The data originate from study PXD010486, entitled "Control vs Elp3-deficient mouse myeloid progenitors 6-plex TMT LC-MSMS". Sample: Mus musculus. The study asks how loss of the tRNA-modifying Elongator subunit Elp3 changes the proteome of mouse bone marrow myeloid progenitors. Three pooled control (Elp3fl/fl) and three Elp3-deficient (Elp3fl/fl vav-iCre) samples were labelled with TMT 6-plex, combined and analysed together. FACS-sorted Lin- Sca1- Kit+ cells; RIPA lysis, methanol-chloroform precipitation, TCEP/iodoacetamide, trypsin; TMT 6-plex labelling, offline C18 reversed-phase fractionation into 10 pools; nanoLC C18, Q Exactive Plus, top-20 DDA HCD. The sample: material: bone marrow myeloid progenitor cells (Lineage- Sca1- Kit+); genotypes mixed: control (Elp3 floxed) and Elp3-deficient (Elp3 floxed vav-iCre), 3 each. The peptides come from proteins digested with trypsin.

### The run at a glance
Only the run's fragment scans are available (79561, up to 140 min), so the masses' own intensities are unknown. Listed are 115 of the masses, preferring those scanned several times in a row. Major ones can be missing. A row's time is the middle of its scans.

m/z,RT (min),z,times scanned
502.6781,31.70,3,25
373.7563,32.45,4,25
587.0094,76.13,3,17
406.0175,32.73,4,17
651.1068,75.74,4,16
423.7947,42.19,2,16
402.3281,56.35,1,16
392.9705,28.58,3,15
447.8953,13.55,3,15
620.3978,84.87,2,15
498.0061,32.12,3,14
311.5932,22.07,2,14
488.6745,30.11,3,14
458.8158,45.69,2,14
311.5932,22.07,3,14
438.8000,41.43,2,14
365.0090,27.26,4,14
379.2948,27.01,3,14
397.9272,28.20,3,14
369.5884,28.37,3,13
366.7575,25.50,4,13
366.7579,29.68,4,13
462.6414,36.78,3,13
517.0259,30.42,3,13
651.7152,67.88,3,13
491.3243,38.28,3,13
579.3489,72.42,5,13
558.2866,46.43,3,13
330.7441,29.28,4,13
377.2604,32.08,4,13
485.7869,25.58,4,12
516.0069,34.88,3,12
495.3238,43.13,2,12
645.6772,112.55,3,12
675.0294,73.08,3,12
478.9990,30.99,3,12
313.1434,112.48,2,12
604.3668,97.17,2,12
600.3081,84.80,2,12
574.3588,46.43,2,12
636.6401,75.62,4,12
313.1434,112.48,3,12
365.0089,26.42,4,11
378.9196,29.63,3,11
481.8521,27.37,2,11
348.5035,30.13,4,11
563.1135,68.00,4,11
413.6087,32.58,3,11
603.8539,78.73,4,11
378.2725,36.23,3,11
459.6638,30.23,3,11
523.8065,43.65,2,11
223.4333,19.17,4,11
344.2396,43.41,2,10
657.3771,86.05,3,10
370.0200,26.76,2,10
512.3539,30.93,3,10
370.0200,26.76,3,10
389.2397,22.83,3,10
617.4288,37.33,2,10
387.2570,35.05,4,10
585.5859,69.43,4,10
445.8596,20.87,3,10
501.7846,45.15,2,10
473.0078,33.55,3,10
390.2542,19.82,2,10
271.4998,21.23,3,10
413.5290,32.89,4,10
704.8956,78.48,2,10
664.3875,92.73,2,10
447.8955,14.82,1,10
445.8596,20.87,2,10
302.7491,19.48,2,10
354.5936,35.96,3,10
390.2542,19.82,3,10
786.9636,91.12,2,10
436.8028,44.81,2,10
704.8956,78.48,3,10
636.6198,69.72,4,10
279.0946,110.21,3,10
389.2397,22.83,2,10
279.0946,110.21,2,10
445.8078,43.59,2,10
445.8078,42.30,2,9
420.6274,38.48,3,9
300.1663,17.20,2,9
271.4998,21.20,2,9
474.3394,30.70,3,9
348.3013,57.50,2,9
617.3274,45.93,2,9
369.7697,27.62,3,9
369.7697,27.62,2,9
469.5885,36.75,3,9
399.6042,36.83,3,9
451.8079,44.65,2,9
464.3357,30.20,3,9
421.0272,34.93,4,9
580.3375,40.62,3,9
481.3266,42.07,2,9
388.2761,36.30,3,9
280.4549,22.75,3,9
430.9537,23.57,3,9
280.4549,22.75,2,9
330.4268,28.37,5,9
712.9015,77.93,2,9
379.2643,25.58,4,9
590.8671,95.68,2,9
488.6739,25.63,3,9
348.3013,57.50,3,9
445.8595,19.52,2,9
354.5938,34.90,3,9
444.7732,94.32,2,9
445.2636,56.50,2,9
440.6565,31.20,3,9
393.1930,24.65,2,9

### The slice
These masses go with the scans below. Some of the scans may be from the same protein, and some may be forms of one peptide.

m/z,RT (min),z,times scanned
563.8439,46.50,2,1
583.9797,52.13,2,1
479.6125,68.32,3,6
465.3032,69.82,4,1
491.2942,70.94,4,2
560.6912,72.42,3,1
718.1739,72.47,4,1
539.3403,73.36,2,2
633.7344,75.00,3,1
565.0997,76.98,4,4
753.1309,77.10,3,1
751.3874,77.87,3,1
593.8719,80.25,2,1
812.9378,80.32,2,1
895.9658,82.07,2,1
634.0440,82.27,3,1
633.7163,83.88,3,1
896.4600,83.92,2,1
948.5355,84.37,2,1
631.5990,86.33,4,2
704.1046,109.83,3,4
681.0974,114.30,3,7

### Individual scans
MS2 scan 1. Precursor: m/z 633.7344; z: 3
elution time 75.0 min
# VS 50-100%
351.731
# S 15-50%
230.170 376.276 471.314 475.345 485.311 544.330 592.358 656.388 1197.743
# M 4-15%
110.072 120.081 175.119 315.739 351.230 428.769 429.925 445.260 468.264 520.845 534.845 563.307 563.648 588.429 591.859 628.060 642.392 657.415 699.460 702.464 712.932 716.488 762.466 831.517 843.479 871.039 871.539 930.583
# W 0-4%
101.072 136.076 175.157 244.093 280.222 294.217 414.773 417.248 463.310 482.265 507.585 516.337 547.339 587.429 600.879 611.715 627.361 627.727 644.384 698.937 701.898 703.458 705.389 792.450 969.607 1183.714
Candidate sequences:
* (+229.16)-K(+229.16)DPGLVDQLVK(+229.16): 99%
Fragment matches: y1+ at 376.276, y2+ at 475.345, y3+ at 588.429, y4+ at 716.488, y5+ at 831.517, y6+ at 930.583, y9+ at 1197.743, b1+ at 587.429, b1++ at 294.217, b2++ at 351.731, b4++ at 428.769, b5+ at 969.607, b5++ at 485.311, b6++ at 534.845, b7+ at 1183.714, b7++ at 592.358, b8++ at 656.388, b9++ at 712.932, b10++ at 762.466, y4-NH3+ at 699.460, parent-H2O+++ at 627.727, parent-NH3+++ at 628.060, int(DQ) at 244.093, int(PGLVD) at 482.265, immonium Q at 101.072, intact tag at 230.170

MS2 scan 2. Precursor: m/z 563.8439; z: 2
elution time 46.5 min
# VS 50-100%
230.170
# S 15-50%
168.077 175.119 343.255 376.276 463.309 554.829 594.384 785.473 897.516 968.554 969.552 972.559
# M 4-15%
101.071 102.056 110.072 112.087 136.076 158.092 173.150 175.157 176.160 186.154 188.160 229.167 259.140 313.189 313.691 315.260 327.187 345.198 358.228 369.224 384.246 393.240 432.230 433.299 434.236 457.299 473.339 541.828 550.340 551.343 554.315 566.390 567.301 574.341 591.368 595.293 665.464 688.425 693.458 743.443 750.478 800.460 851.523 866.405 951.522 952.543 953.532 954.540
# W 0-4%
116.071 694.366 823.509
Candidate sequences:
* (+229.16)-PGPIVGTTR: 99%
Fragment matches: y1+ at 175.119, y4+ at 434.236, y7+ at 743.443, y8+ at 800.460, b2+ at 384.246, b4+ at 594.384, b5+ at 693.458, b6+ at 750.478, b7+ at 851.523, y1-NH3+ at 158.092, y2-NH3+ at 259.140, a4+ at 566.390, immonium R-NH3 at 112.087, intact tag at 230.170

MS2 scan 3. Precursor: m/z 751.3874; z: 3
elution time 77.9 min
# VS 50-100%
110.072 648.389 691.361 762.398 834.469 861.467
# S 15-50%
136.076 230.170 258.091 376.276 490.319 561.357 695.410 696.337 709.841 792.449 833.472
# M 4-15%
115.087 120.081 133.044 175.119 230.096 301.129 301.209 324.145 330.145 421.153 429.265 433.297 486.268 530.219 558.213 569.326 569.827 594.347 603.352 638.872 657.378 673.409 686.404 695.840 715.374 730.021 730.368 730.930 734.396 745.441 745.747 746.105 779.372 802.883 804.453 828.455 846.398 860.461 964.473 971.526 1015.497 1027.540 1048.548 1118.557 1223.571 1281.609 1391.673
Candidate sequences:
* (+229.16)-AGAFDAVPC(+57.02)YHWSAGGK(+229.16): 90%
Fragment matches: y1+ at 376.276, y2+ at 433.297, y3+ at 490.319, y4+ at 561.357, y5+ at 648.389, y6+ at 834.469, y7+ at 971.526, y7++ at 486.268, y10+ at 1391.673, y10++ at 696.337, b1+ at 301.209, b3+ at 429.265, b5+ at 691.361, b6+ at 762.398, b7+ at 861.467, b9+ at 1118.557, b10+ at 1281.609, b11++ at 709.841, b12++ at 802.883, b13++ at 846.398, a7+ at 833.472, int(PC(+57.02)-CO) at 230.096, int(PC(+57.02)) at 258.091, int(YH) at 301.129, int(HW) at 324.145, int(PC(+57.02)Y) at 421.153, int(PC(+57.02)YH) at 558.213, immonium H at 110.072, immonium F at 120.081, immonium C(cam) at 133.044, immonium Y at 136.076, intact tag at 230.170

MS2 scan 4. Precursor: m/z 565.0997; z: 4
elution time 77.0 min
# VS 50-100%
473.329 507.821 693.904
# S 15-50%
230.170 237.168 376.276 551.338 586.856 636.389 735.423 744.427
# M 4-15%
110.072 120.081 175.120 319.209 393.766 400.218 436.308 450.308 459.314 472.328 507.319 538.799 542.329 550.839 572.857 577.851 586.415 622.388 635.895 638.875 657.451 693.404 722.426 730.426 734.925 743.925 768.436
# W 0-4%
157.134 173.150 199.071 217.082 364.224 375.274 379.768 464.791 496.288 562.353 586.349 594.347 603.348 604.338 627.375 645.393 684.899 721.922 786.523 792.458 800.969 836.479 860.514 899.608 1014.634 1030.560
Candidate sequences:
* (+229.16)-K(+229.16)AQLN(+0.98)SAVDTIALPK(+229.16): 99%
Fragment matches: y1+ at 376.276, y2+ at 473.329, y2++ at 237.168, y3+ at 586.415, y4+ at 657.451, b3+ at 786.523, b3++ at 393.766, b4+ at 899.608, b4++ at 450.308, b5+ at 1014.634, b5++ at 507.821, b6++ at 551.338, b7++ at 586.856, b8++ at 636.389, b9++ at 693.904, b10++ at 744.427, b11++ at 800.969, b6-H2O++ at 542.329, b7-H2O++ at 577.851, b9-H2O++ at 684.899, b10-H2O++ at 735.423, b11-NH3++ at 792.458, int(DT-H2O) at 199.071, int(DT) at 217.082, intact tag at 230.170

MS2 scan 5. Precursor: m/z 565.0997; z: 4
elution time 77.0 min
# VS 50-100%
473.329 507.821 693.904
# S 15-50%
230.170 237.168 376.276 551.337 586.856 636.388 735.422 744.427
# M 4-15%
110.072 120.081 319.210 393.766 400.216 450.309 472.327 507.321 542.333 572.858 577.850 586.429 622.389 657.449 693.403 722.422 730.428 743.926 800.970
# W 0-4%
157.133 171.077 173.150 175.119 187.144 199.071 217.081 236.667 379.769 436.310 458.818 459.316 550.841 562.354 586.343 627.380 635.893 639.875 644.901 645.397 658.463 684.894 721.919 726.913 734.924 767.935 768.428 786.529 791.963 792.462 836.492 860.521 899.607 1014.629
The same precursor as scan 4 and at about the same time. The peaks in common include that scan's b8++, b9++, b10++, b11++, y1+, y2+, y2++ and y4+.
Candidate sequences:
* (+229.16)-K(+229.16)AQLN(+0.98)SAVDTIALPK(+229.16): 99%
Fragment matches: y1+ at 376.276, y2+ at 473.329, y2++ at 237.168, y4+ at 657.449, b2+ at 658.463, b3+ at 786.529, b3++ at 393.766, b4+ at 899.607, b4++ at 450.309, b5+ at 1014.629, b5++ at 507.821, b6++ at 551.337, b7++ at 586.856, b8++ at 636.388, b9++ at 693.904, b10++ at 744.427, b11++ at 800.970, b12++ at 836.492, b6-H2O++ at 542.333, b7-H2O++ at 577.850, b8-H2O++ at 627.380, b9-H2O++ at 684.894, b10-H2O++ at 735.422, b11-H2O++ at 791.963, b11-NH3++ at 792.462, int(DT-H2O) at 199.071, int(DT) at 217.081, intact tag at 230.170

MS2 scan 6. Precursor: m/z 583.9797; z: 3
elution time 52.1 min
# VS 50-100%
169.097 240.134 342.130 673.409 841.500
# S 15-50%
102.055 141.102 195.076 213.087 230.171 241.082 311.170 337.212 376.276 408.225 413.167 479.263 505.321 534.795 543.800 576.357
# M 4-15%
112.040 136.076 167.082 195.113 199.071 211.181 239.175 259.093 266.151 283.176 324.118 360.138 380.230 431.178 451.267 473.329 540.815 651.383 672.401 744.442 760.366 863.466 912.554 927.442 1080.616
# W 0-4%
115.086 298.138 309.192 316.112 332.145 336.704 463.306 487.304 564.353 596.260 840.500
Candidate sequences:
* (+42.01)-SETAPAAPAAPAPAEK(+229.16): 99%
Fragment matches: y1+ at 376.276, y2+ at 505.321, y3+ at 576.357, y4+ at 673.409, y4++ at 337.212, y5+ at 744.442, y6+ at 841.500, y9+ at 1080.616, y9++ at 540.815, b2+ at 259.093, b3+ at 360.138, b4+ at 431.178, y2-H2O+ at 487.304, y12-H2O++ at 651.383, b2-H2O+ at 241.082, b3-H2O+ at 342.130, b4-H2O+ at 413.167, a1+ at 102.055, a3+ at 332.145, int(AP-CO) at 141.102, int(AP) at 169.097, int(APA) at 240.134, int(PAP) at 266.151, int(PAE) at 298.138, int(APAA) at 311.170, int(PAAPA) at 408.225, int(PAAPAA) at 479.263, intact tag at 230.171

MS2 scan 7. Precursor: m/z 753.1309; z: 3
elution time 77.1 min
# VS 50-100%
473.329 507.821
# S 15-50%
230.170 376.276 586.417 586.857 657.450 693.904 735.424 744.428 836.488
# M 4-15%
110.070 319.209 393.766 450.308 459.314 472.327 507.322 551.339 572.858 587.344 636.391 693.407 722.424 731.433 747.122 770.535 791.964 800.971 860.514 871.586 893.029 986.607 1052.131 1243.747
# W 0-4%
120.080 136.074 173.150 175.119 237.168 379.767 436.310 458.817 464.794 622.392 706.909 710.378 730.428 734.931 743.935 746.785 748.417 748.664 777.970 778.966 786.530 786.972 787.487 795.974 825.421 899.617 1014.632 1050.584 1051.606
Same neutral mass as scan 4, at another charge and at about the same time. The peaks in common include scan 4's b9++, b10++, b11++, y1+, y2+, y2++, y3+ and y4+.
Candidate sequences:
* (+229.16)-K(+229.16)AQLN(+0.98)SAVDTIALPK(+229.16): 99%
Fragment matches: y1+ at 376.276, y2+ at 473.329, y2++ at 237.168, y3+ at 586.417, y4+ at 657.450, y5+ at 770.535, y6+ at 871.586, y7+ at 986.607, y10+ at 1243.747, b3+ at 786.530, b3++ at 393.766, b4+ at 899.617, b4++ at 450.308, b5+ at 1014.632, b5++ at 507.821, b6++ at 551.339, b7++ at 586.857, b8++ at 636.391, b9++ at 693.904, b10++ at 744.428, b11++ at 800.971, b12++ at 836.488, b13++ at 893.029, b10-H2O++ at 735.424, b11-H2O++ at 791.964, parent-H2O+++ at 747.122, intact tag at 230.170

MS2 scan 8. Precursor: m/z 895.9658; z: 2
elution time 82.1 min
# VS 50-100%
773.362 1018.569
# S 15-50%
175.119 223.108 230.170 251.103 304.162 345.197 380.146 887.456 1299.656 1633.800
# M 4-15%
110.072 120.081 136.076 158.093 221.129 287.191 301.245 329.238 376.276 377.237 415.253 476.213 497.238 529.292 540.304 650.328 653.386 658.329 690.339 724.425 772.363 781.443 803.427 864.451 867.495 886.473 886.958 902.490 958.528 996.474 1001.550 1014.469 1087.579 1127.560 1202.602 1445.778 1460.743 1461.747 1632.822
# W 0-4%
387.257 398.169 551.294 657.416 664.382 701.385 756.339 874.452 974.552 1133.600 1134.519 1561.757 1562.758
Candidate sequences:
* (+229.16)-GQNEDPGSLLTQFR: 99%
Fragment matches: y1+ at 175.119, y4+ at 551.294, y5+ at 664.382, y9+ at 1018.569, y10+ at 1133.600, b1+ at 287.191, b2+ at 415.253, b3+ at 529.292, b4+ at 658.329, b5+ at 773.362, b8+ at 1014.469, b9+ at 1127.560, y1-NH3+ at 158.093, y9-NH3+ at 1001.550, b5-NH3+ at 756.339, b8-H2O+ at 996.474, a2+ at 387.257, parent-H2O++ at 886.958, parent-NH3++ at 887.456, immonium F at 120.081, intact tag at 230.170

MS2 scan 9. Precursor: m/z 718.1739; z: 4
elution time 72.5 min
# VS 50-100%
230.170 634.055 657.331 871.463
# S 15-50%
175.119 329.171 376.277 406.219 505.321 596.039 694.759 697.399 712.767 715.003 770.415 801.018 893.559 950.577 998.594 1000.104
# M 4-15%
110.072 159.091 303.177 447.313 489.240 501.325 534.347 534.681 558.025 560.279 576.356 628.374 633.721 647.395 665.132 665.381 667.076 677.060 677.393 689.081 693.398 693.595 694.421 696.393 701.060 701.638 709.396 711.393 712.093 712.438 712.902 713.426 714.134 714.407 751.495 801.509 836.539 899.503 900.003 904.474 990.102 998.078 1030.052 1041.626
Candidate sequences:
* (+229.16)-DK(+229.16)LK(+229.16)SELVANNVTLPAGEQR: 99%
Fragment matches: y1+ at 175.119, y2+ at 303.177, y4+ at 489.240, y5+ at 560.279, y6+ at 657.331, y6++ at 329.171, y7+ at 770.415, y8+ at 871.463, b7+++ at 501.325, b8++ at 801.018, b8+++ at 534.347, b9++ at 836.539, b9+++ at 558.025, b10++ at 893.559, b10+++ at 596.039, b11++ at 950.577, b11+++ at 634.055, b12++ at 1000.104, b12+++ at 667.076, b13-H2O++ at 1041.626, intact tag at 230.170, b8+++ isotope at 534.681

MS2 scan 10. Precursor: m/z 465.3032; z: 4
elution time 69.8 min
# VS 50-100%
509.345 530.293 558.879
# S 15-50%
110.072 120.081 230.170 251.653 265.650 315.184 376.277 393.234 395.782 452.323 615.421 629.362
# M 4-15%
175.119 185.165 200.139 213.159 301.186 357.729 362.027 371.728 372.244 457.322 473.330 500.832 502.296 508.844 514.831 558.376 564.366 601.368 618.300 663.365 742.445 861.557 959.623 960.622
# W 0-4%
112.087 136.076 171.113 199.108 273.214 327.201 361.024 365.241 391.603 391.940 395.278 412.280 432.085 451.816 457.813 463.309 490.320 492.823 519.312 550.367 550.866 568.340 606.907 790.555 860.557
Candidate sequences:
* (+229.16)-YHVLVNLGK(+229.16)K(+229.16): 99%
Fragment matches: y1+ at 376.277, y3+ at 790.555, y3++ at 395.782, y4++ at 452.323, y5++ at 509.345, y6++ at 558.879, y7++ at 615.421, b1+ at 393.234, b2+ at 530.293, b2++ at 265.650, b3+ at 629.362, b3++ at 315.184, b4+ at 742.445, b4++ at 371.728, y5-NH3++ at 500.832, y6-NH3++ at 550.367, y7-NH3++ at 606.907, a1+ at 365.241, a2+ at 502.296, a3+ at 601.368, int(LG) at 171.113, int(VL-CO) at 185.165, int(VL) at 213.159, int(LVN) at 327.201, immonium H at 110.072, immonium Y at 136.076, intact tag at 230.170, y6-NH3++ isotope at 550.866

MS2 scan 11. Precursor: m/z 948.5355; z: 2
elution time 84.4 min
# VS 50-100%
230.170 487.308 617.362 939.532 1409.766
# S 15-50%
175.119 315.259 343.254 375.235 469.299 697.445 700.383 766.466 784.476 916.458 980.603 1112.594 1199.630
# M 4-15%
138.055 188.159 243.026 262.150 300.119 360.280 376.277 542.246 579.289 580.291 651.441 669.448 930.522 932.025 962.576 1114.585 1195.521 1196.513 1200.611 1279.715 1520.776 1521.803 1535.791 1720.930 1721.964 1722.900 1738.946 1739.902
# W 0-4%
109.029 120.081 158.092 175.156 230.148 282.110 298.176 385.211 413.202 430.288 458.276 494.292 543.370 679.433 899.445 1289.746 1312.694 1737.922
Candidate sequences: no reliable match

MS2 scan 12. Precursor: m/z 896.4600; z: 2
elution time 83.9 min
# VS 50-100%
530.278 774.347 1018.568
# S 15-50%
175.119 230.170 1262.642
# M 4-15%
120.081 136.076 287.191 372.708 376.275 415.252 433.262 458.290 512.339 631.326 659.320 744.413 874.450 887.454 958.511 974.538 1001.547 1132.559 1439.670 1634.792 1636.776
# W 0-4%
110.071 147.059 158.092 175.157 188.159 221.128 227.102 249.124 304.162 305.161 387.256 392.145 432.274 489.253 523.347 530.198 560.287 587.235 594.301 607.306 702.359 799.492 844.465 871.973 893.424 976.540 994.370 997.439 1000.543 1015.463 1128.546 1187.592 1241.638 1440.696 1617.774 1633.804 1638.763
Compared with scan 8, the neutral mass is about 0.99 Da heavier. The peaks in common include scan 8's b1+, b2+, y1+ and y9+. Shifted by that mass: scan 8's b3+ to 530.278, b4+ to 659.320, b5+ to 774.347, b8+ to 1015.463, b9+ to 1128.546.
Candidate sequences:
* (+229.16)-GQN(+0.98)EDPGSLLTQFR: 99%
Fragment matches: y1+ at 175.119, y9+ at 1018.568, y11+ at 1262.642, b1+ at 287.191, b2+ at 415.252, b3+ at 530.278, b4+ at 659.320, b5+ at 774.347, b8+ at 1015.463, b9+ at 1128.546, b10+ at 1241.638, y1-NH3+ at 158.092, y2-NH3+ at 305.161, y9-NH3+ at 1001.547, b8-H2O+ at 997.439, a2+ at 387.256, a4+ at 631.326, parent-H2O++ at 887.454, immonium F at 120.081, intact tag at 230.170

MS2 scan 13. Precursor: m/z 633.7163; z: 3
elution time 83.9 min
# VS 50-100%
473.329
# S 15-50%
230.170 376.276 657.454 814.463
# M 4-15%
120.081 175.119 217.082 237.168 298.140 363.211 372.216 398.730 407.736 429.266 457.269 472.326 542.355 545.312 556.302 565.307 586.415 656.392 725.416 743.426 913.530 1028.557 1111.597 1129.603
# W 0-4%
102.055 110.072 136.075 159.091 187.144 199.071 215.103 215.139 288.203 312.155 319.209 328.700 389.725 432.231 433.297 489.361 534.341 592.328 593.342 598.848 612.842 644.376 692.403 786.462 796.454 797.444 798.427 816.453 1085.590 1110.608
Relative to scan 4, the neutral mass is about 358.24 Da lighter. Recurring here: that scan's y1+, y2+, y2++, y3+ and y4+. Moved by the same mass: scan 4's b5+ to 656.392 (b4+ here).
Candidate sequences:
* (+229.16)-AQLNSAVDTIALPK(+229.16): 99%
Fragment matches: y1+ at 376.276, y2+ at 473.329, y2++ at 237.168, y3+ at 586.415, y4+ at 657.454, b2+ at 429.266, b3+ at 542.355, b4+ at 656.392, b5+ at 743.426, b6+ at 814.463, b7+ at 913.530, b8+ at 1028.557, b9+ at 1129.603, y8-H2O++ at 534.341, b5-H2O+ at 725.416, b6-H2O+ at 796.454, b6-NH3+ at 797.444, b9-H2O+ at 1111.597, int(TI-CO) at 187.144, int(DT-H2O) at 199.071, int(VD) at 215.103, int(TI) at 215.139, int(DT) at 217.082, intact tag at 230.170

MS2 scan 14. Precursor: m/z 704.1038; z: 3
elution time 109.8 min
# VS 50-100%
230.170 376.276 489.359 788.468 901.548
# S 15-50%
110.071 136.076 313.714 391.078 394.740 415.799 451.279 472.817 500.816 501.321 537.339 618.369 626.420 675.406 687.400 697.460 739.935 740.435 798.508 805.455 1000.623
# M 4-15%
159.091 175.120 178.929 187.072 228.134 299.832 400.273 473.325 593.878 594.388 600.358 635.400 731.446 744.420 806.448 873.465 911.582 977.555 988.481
Candidate sequences:
* (+229.16)-STVTIGLVQALTAHLK(+229.16): 99%
Fragment matches: y1+ at 376.276, y2+ at 489.359, y3+ at 626.420, y3++ at 313.714, y4+ at 697.460, y5+ at 798.508, y6+ at 911.582, b4+ at 618.369, b5+ at 731.446, b6+ at 788.468, b7+ at 901.548, b8+ at 1000.623, b4-H2O+ at 600.358, int(VQ) at 228.134, immonium H at 110.071, intact tag at 230.170

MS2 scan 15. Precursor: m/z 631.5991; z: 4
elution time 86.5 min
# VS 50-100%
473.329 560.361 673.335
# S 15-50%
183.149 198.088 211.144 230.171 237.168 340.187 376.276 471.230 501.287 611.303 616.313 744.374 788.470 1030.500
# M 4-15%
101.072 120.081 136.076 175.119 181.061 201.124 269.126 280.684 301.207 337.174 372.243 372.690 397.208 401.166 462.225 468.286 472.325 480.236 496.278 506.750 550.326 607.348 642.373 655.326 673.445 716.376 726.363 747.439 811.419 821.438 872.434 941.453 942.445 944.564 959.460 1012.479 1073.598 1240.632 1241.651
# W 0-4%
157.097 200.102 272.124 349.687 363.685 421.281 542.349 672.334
Candidate sequences:
* (+229.16)-AAEN(+0.98)GAQSAPLPLEGVDISPK(+229.16): 99%
Fragment matches: y1+ at 376.276, y2+ at 473.329, y2++ at 237.168, y3+ at 560.361, y3++ at 280.684, y4+ at 673.445, y5+ at 788.470, y7+ at 944.564, y8+ at 1073.598, y10++ at 642.373, y12++ at 747.439, b1+ at 301.207, b2+ at 372.243, b3+ at 501.287, b4+ at 616.313, b5+ at 673.335, b6+ at 744.374, b7+ at 872.434, b8+ at 959.460, b9+ at 1030.500, b11+ at 1240.632, y3-H2O+ at 542.349, b5-H2O+ at 655.326, b6-H2O+ at 726.363, b8-H2O+ at 941.453, b8-NH3+ at 942.445, a6+ at 716.376, int(GV) at 157.097, int(PL-CO) at 183.149, int(AQ) at 200.102, int(IS) at 201.124, int(PL) at 211.144, int(GVD) at 272.124, int(PLE) at 340.187, int(PLEG) at 397.208, int(EGVD) at 401.166, int(PLPL) at 421.281, int(PLEGV) at 496.278, int(PLPLE) at 550.326, int(PLPLEG) at 607.348, int(PLEGVD) at 611.303, immonium Q at 101.072, intact tag at 230.171

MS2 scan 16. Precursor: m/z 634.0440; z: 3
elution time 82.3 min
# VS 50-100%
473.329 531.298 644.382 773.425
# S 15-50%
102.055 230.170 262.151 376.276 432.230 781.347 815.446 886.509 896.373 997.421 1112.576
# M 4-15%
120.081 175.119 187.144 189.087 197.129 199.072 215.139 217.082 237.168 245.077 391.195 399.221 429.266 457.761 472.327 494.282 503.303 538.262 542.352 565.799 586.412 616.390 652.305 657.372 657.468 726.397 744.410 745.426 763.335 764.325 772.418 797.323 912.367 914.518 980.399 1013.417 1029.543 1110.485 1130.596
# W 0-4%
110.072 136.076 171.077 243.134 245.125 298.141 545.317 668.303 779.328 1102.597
Compared with scan 13, the neutral mass is about 0.98 Da heavier. The peaks in common include scan 13's b2+, b3+, y1+, y2+, y2++ and y3+. Shifted by that mass: scan 13's b4+ to 657.372, b5+ to 744.410, b6+ to 815.446, b7+ to 914.518, b8+ to 1029.543.
Candidate sequences:
* (+229.16)-AQLN(+0.98)SAVDTIALPK(+229.16): 99%
Fragment matches: y1+ at 376.276, y2+ at 473.329, y2++ at 237.168, y3+ at 586.412, b2+ at 429.266, b3+ at 542.352, b4+ at 657.372, b5+ at 744.410, b6+ at 815.446, b7+ at 914.518, b8+ at 1029.543, b9+ at 1130.596, b5-H2O+ at 726.397, b9-H2O+ at 1112.576, a9+ at 1102.597, intact tag at 230.170

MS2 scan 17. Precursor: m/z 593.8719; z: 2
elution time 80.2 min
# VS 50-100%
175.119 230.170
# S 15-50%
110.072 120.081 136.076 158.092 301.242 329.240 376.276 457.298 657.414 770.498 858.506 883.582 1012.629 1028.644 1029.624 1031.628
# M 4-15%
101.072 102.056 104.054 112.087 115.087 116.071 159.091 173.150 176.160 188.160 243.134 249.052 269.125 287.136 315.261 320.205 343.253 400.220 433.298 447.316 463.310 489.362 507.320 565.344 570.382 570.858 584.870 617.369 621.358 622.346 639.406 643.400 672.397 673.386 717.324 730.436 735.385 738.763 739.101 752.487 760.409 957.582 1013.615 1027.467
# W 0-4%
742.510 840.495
Candidate sequences:
* (+229.16)-VQLSLLER: 99%
Fragment matches: y1+ at 175.119, y5+ at 617.369, y7+ at 858.506, b1+ at 329.240, b2+ at 457.298, b3+ at 570.382, b4+ at 657.414, b5+ at 770.498, b6+ at 883.582, b7+ at 1012.629, y1-NH3+ at 158.092, y2-NH3+ at 287.136, y3-NH3+ at 400.220, y7-H2O+ at 840.495, b4-H2O+ at 639.406, b5-H2O+ at 752.487, a1+ at 301.242, parent-H2O++ at 584.870, immonium Q at 101.072, immonium E at 102.056, immonium R-NH3 at 112.087, intact tag at 230.170

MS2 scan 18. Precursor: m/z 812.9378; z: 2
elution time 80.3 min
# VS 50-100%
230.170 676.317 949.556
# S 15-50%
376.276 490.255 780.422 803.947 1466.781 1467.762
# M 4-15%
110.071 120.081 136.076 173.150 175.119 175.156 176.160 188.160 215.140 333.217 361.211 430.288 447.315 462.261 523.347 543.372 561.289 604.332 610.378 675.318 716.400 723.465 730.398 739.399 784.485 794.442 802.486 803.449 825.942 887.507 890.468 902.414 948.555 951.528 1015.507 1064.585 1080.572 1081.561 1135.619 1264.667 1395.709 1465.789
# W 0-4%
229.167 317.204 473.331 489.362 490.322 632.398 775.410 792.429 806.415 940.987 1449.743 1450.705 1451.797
Candidate sequences:
* (+229.16)-MEADPELSK(+229.16)F: 99%
Fragment matches: y2+ at 523.347, y3+ at 610.378, y4+ at 723.465, y6+ at 949.556, y7+ at 1064.585, y8+ at 1135.619, y9+ at 1264.667, b1+ at 361.211, b2+ at 490.255, b3+ at 561.289, b4+ at 676.317, b6+ at 902.414, b7+ at 1015.507, b9++ at 730.398, a1+ at 333.217, a2+ at 462.261, immonium F at 120.081, intact tag at 230.170

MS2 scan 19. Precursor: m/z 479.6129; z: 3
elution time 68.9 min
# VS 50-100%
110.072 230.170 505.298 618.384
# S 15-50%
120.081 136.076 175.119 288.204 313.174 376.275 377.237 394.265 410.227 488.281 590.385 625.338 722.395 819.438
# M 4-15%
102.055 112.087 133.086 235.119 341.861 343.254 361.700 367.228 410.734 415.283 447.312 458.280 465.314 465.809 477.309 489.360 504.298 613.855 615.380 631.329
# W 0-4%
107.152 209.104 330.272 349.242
Candidate sequences:
* (+229.16)-FQIPPHAELR: 99%
Fragment matches: y1+ at 175.119, y2+ at 288.204, y4+ at 488.281, y5+ at 625.338, y5++ at 313.174, y6+ at 722.395, y6++ at 361.700, y7+ at 819.438, y7++ at 410.227, b1+ at 377.237, b2+ at 505.298, b3+ at 618.384, a1+ at 349.242, a2+ at 477.309, a3+ at 590.385, int(HA) at 209.104, int(PH) at 235.119, immonium E at 102.055, immonium H at 110.072, immonium R-NH3 at 112.087, immonium F at 120.081, intact tag at 230.170

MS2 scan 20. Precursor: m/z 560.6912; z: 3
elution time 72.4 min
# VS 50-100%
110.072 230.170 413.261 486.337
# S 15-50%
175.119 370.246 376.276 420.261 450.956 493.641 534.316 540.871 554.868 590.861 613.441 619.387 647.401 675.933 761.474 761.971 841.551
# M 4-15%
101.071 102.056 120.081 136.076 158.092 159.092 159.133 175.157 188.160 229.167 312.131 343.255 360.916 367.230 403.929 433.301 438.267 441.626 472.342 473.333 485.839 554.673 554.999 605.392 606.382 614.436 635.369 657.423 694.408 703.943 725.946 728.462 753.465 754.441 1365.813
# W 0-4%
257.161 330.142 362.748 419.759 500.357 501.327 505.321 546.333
Candidate sequences:
* (+229.16)-HK(+229.16)DIDILIVR: 99%
Fragment matches: y1+ at 175.119, y4+ at 500.357, y5+ at 613.441, y6+ at 728.462, y7+ at 841.551, y9++ at 657.423, b1+ at 367.230, b2++ at 362.748, b3++ at 420.261, b5++ at 534.316, b6++ at 590.861, b7++ at 647.401, b8++ at 703.943, y1-NH3+ at 158.092, y2-NH3+ at 257.161, y3-NH3+ at 370.246, immonium H at 110.072, intact tag at 230.170

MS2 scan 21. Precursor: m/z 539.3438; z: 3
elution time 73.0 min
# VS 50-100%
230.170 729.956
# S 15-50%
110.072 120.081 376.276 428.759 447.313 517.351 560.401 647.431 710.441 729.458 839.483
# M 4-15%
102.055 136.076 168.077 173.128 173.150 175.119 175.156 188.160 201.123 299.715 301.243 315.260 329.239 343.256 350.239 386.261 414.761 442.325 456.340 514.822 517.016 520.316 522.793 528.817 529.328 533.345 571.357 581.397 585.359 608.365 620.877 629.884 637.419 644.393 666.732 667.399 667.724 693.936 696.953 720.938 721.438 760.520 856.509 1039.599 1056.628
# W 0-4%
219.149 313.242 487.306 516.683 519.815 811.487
Candidate sequences:
* (+229.16)-VLREEISLAK(+229.16): 99%
Fragment matches: y1+ at 376.276, y2+ at 447.313, y3+ at 560.401, y4+ at 647.431, y5+ at 760.520, y9++ at 644.393, b1+ at 329.239, b2+ at 442.325, b3++ at 299.715, b5+ at 856.509, b5++ at 428.759, b7+ at 1056.628, b7++ at 528.817, b8++ at 585.359, b9++ at 620.877, b3-NH3+ at 581.397, b4-NH3+ at 710.441, b5-NH3+ at 839.483, b7-NH3+ at 1039.599, b7-H2O++ at 519.815, a1+ at 301.243, parent-H2O+++ at 533.345, immonium E at 102.055, intact tag at 230.170

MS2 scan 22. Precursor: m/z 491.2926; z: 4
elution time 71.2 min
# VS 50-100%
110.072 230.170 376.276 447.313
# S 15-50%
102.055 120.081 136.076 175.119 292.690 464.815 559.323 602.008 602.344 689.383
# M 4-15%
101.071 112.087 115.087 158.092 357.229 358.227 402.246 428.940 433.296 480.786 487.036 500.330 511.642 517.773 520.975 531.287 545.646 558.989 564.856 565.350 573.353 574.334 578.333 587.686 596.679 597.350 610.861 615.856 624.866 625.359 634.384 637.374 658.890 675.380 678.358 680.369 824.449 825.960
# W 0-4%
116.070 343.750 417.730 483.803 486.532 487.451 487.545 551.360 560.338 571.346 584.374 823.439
Candidate sequences:
* (+229.16)-VK(+229.16)LEAERFENLR: 99%
Fragment matches: y1+ at 175.119, y3+ at 402.246, y4+ at 531.287, y5+ at 678.358, y6++ at 417.730, y8++ at 517.773, b2++ at 343.750, b4++ at 464.815, b5++ at 500.330, b6++ at 564.856, b7+++ at 428.940, b9+++ at 520.975, b10+++ at 558.989, b11+++ at 596.679, y1-NH3+ at 158.092, b7-NH3++ at 634.384, parent-NH3++++ at 487.036, immonium E at 102.055, immonium R-NH3 at 112.087, immonium F at 120.081, intact tag at 230.170

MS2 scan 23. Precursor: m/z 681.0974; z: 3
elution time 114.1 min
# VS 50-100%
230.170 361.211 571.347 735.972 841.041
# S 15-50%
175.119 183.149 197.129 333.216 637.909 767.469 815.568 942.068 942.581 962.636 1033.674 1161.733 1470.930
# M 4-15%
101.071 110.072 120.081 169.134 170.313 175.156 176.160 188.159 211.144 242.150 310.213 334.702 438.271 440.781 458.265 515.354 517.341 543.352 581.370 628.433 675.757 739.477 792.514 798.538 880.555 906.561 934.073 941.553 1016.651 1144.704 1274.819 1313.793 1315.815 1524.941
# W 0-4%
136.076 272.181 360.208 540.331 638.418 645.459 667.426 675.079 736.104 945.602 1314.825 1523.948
Candidate sequences:
* (+229.16)-MPIPVIQAFGILK(+229.16)R: 99%
Fragment matches: y1+ at 175.119, y3+ at 645.459, y5+ at 815.568, y6+ at 962.636, y7+ at 1033.674, y7++ at 517.341, y8+ at 1161.733, y8++ at 581.370, y9+ at 1274.819, y9++ at 637.909, y11+ at 1470.930, y11++ at 735.972, y12++ at 792.514, y13++ at 841.041, b1+ at 361.211, b2+ at 458.265, b3+ at 571.347, b5+ at 767.469, b6+ at 880.555, y2-NH3+ at 515.354, y3-NH3+ at 628.433, y5-NH3+ at 798.538, y6-NH3+ at 945.602, y7-NH3+ at 1016.651, y8-NH3+ at 1144.704, a1+ at 333.216, a3+ at 543.352, a5+ at 739.477, int(PV-CO) at 169.134, int(PI-CO) at 183.149, int(PV) at 197.129, int(PI) at 211.144, int(IQ) at 242.150, int(IPV) at 310.213, int(PVIQ) at 438.271, immonium Q at 101.071, immonium F at 120.081, intact tag at 230.170

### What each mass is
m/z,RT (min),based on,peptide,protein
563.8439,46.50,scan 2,(+229.16)-PGPIVGTTR,Tmpo
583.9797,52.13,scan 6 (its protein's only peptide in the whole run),(+42.01)-SETAPAAPAAPAPAEK(+229.16),H1-4 (rests on one peptide)
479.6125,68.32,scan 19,(+229.16)-FQIPPHAELR,Fkbp4
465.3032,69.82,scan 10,(+229.16)-YHVLVNLGK(+229.16)K(+229.16),Snrnp200
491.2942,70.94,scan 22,(+229.16)-VK(+229.16)LEAERFENLR,Sars1
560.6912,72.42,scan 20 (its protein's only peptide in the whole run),(+229.16)-HK(+229.16)DIDILIVR,Idh3g (rests on one peptide)
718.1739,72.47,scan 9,(+229.16)-DK(+229.16)LK(+229.16)SELVANNVTLPAGEQR,Tmpo
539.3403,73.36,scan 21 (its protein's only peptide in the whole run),(+229.16)-VLREEISLAK(+229.16),Dido1 (rests on one peptide)
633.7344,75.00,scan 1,(+229.16)-K(+229.16)DPGLVDQLVK(+229.16),Sars1
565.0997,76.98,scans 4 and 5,(+229.16)-K(+229.16)AQLN(+0.98)SAVDTIALPK(+229.16),Mcpt8
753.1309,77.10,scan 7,(+229.16)-K(+229.16)AQLN(+0.98)SAVDTIALPK(+229.16),Mcpt8
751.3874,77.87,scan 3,(+229.16)-AGAFDAVPC(+57.02)YHWSAGGK(+229.16),Mthfd1l
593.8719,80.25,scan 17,(+229.16)-VQLSLLER,Mthfd1l
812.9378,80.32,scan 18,(+229.16)-MEADPELSK(+229.16)F,Snrnp200
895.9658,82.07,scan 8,(+229.16)-GQNEDPGSLLTQFR,Slc3a2
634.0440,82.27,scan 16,(+229.16)-AQLN(+0.98)SAVDTIALPK(+229.16),Mcpt8
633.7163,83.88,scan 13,(+229.16)-AQLNSAVDTIALPK(+229.16),Mcpt8
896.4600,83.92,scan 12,(+229.16)-GQN(+0.98)EDPGSLLTQFR,Slc3a2
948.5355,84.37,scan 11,unknown,-
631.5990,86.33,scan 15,(+229.16)-AAEN(+0.98)GAQSAPLPLEGVDISPK(+229.16),Fkbp4
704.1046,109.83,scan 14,(+229.16)-STVTIGLVQALTAHLK(+229.16),Mthfd1l
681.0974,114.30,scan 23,(+229.16)-MPIPVIQAFGILK(+229.16)R,Fh

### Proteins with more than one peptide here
- Scans 1 and 22: 2 peptides of Serine--tRNA ligase, cytoplasmic (Sars1, P26638). These scans cover residues 28-38 and 122-133 of its 512 residues.
- Scans 2 and 9: 2 peptides of Lamina-associated polypeptide 2, isoforms alpha/zeta (Tmpo, Q61033). These scans cover residues 14-33 and 130-138 of its 693 residues.
- Scans 3, 14 and 17: 3 peptides of Monofunctional C1-tetrahydrofolate synthase, mitochondrial (Mthfd1l, Q3V3R1). These scans cover residues 397-404, 429-444 and 819-835 of its 977 residues.
- Scans 4, 5, 7, 13 and 16: 2 peptides of Mast cell protease 8 (Mcpt8, P43430). These scans cover residues 116-130 of its 247 residues.
- Scans 10 and 18: 2 peptides of U5 small nuclear ribonucleoprotein 200 kDa helicase (Snrnp200, Q6P4T2). These scans cover residues 169-178 and 350-359 of its 2136 residues.
- Scans 15 and 19: 2 peptides of Peptidyl-prolyl cis-trans isomerase FKBP4 (Fkbp4, P30416). These scans cover residues 8-28 and 235-244 of its 458 residues.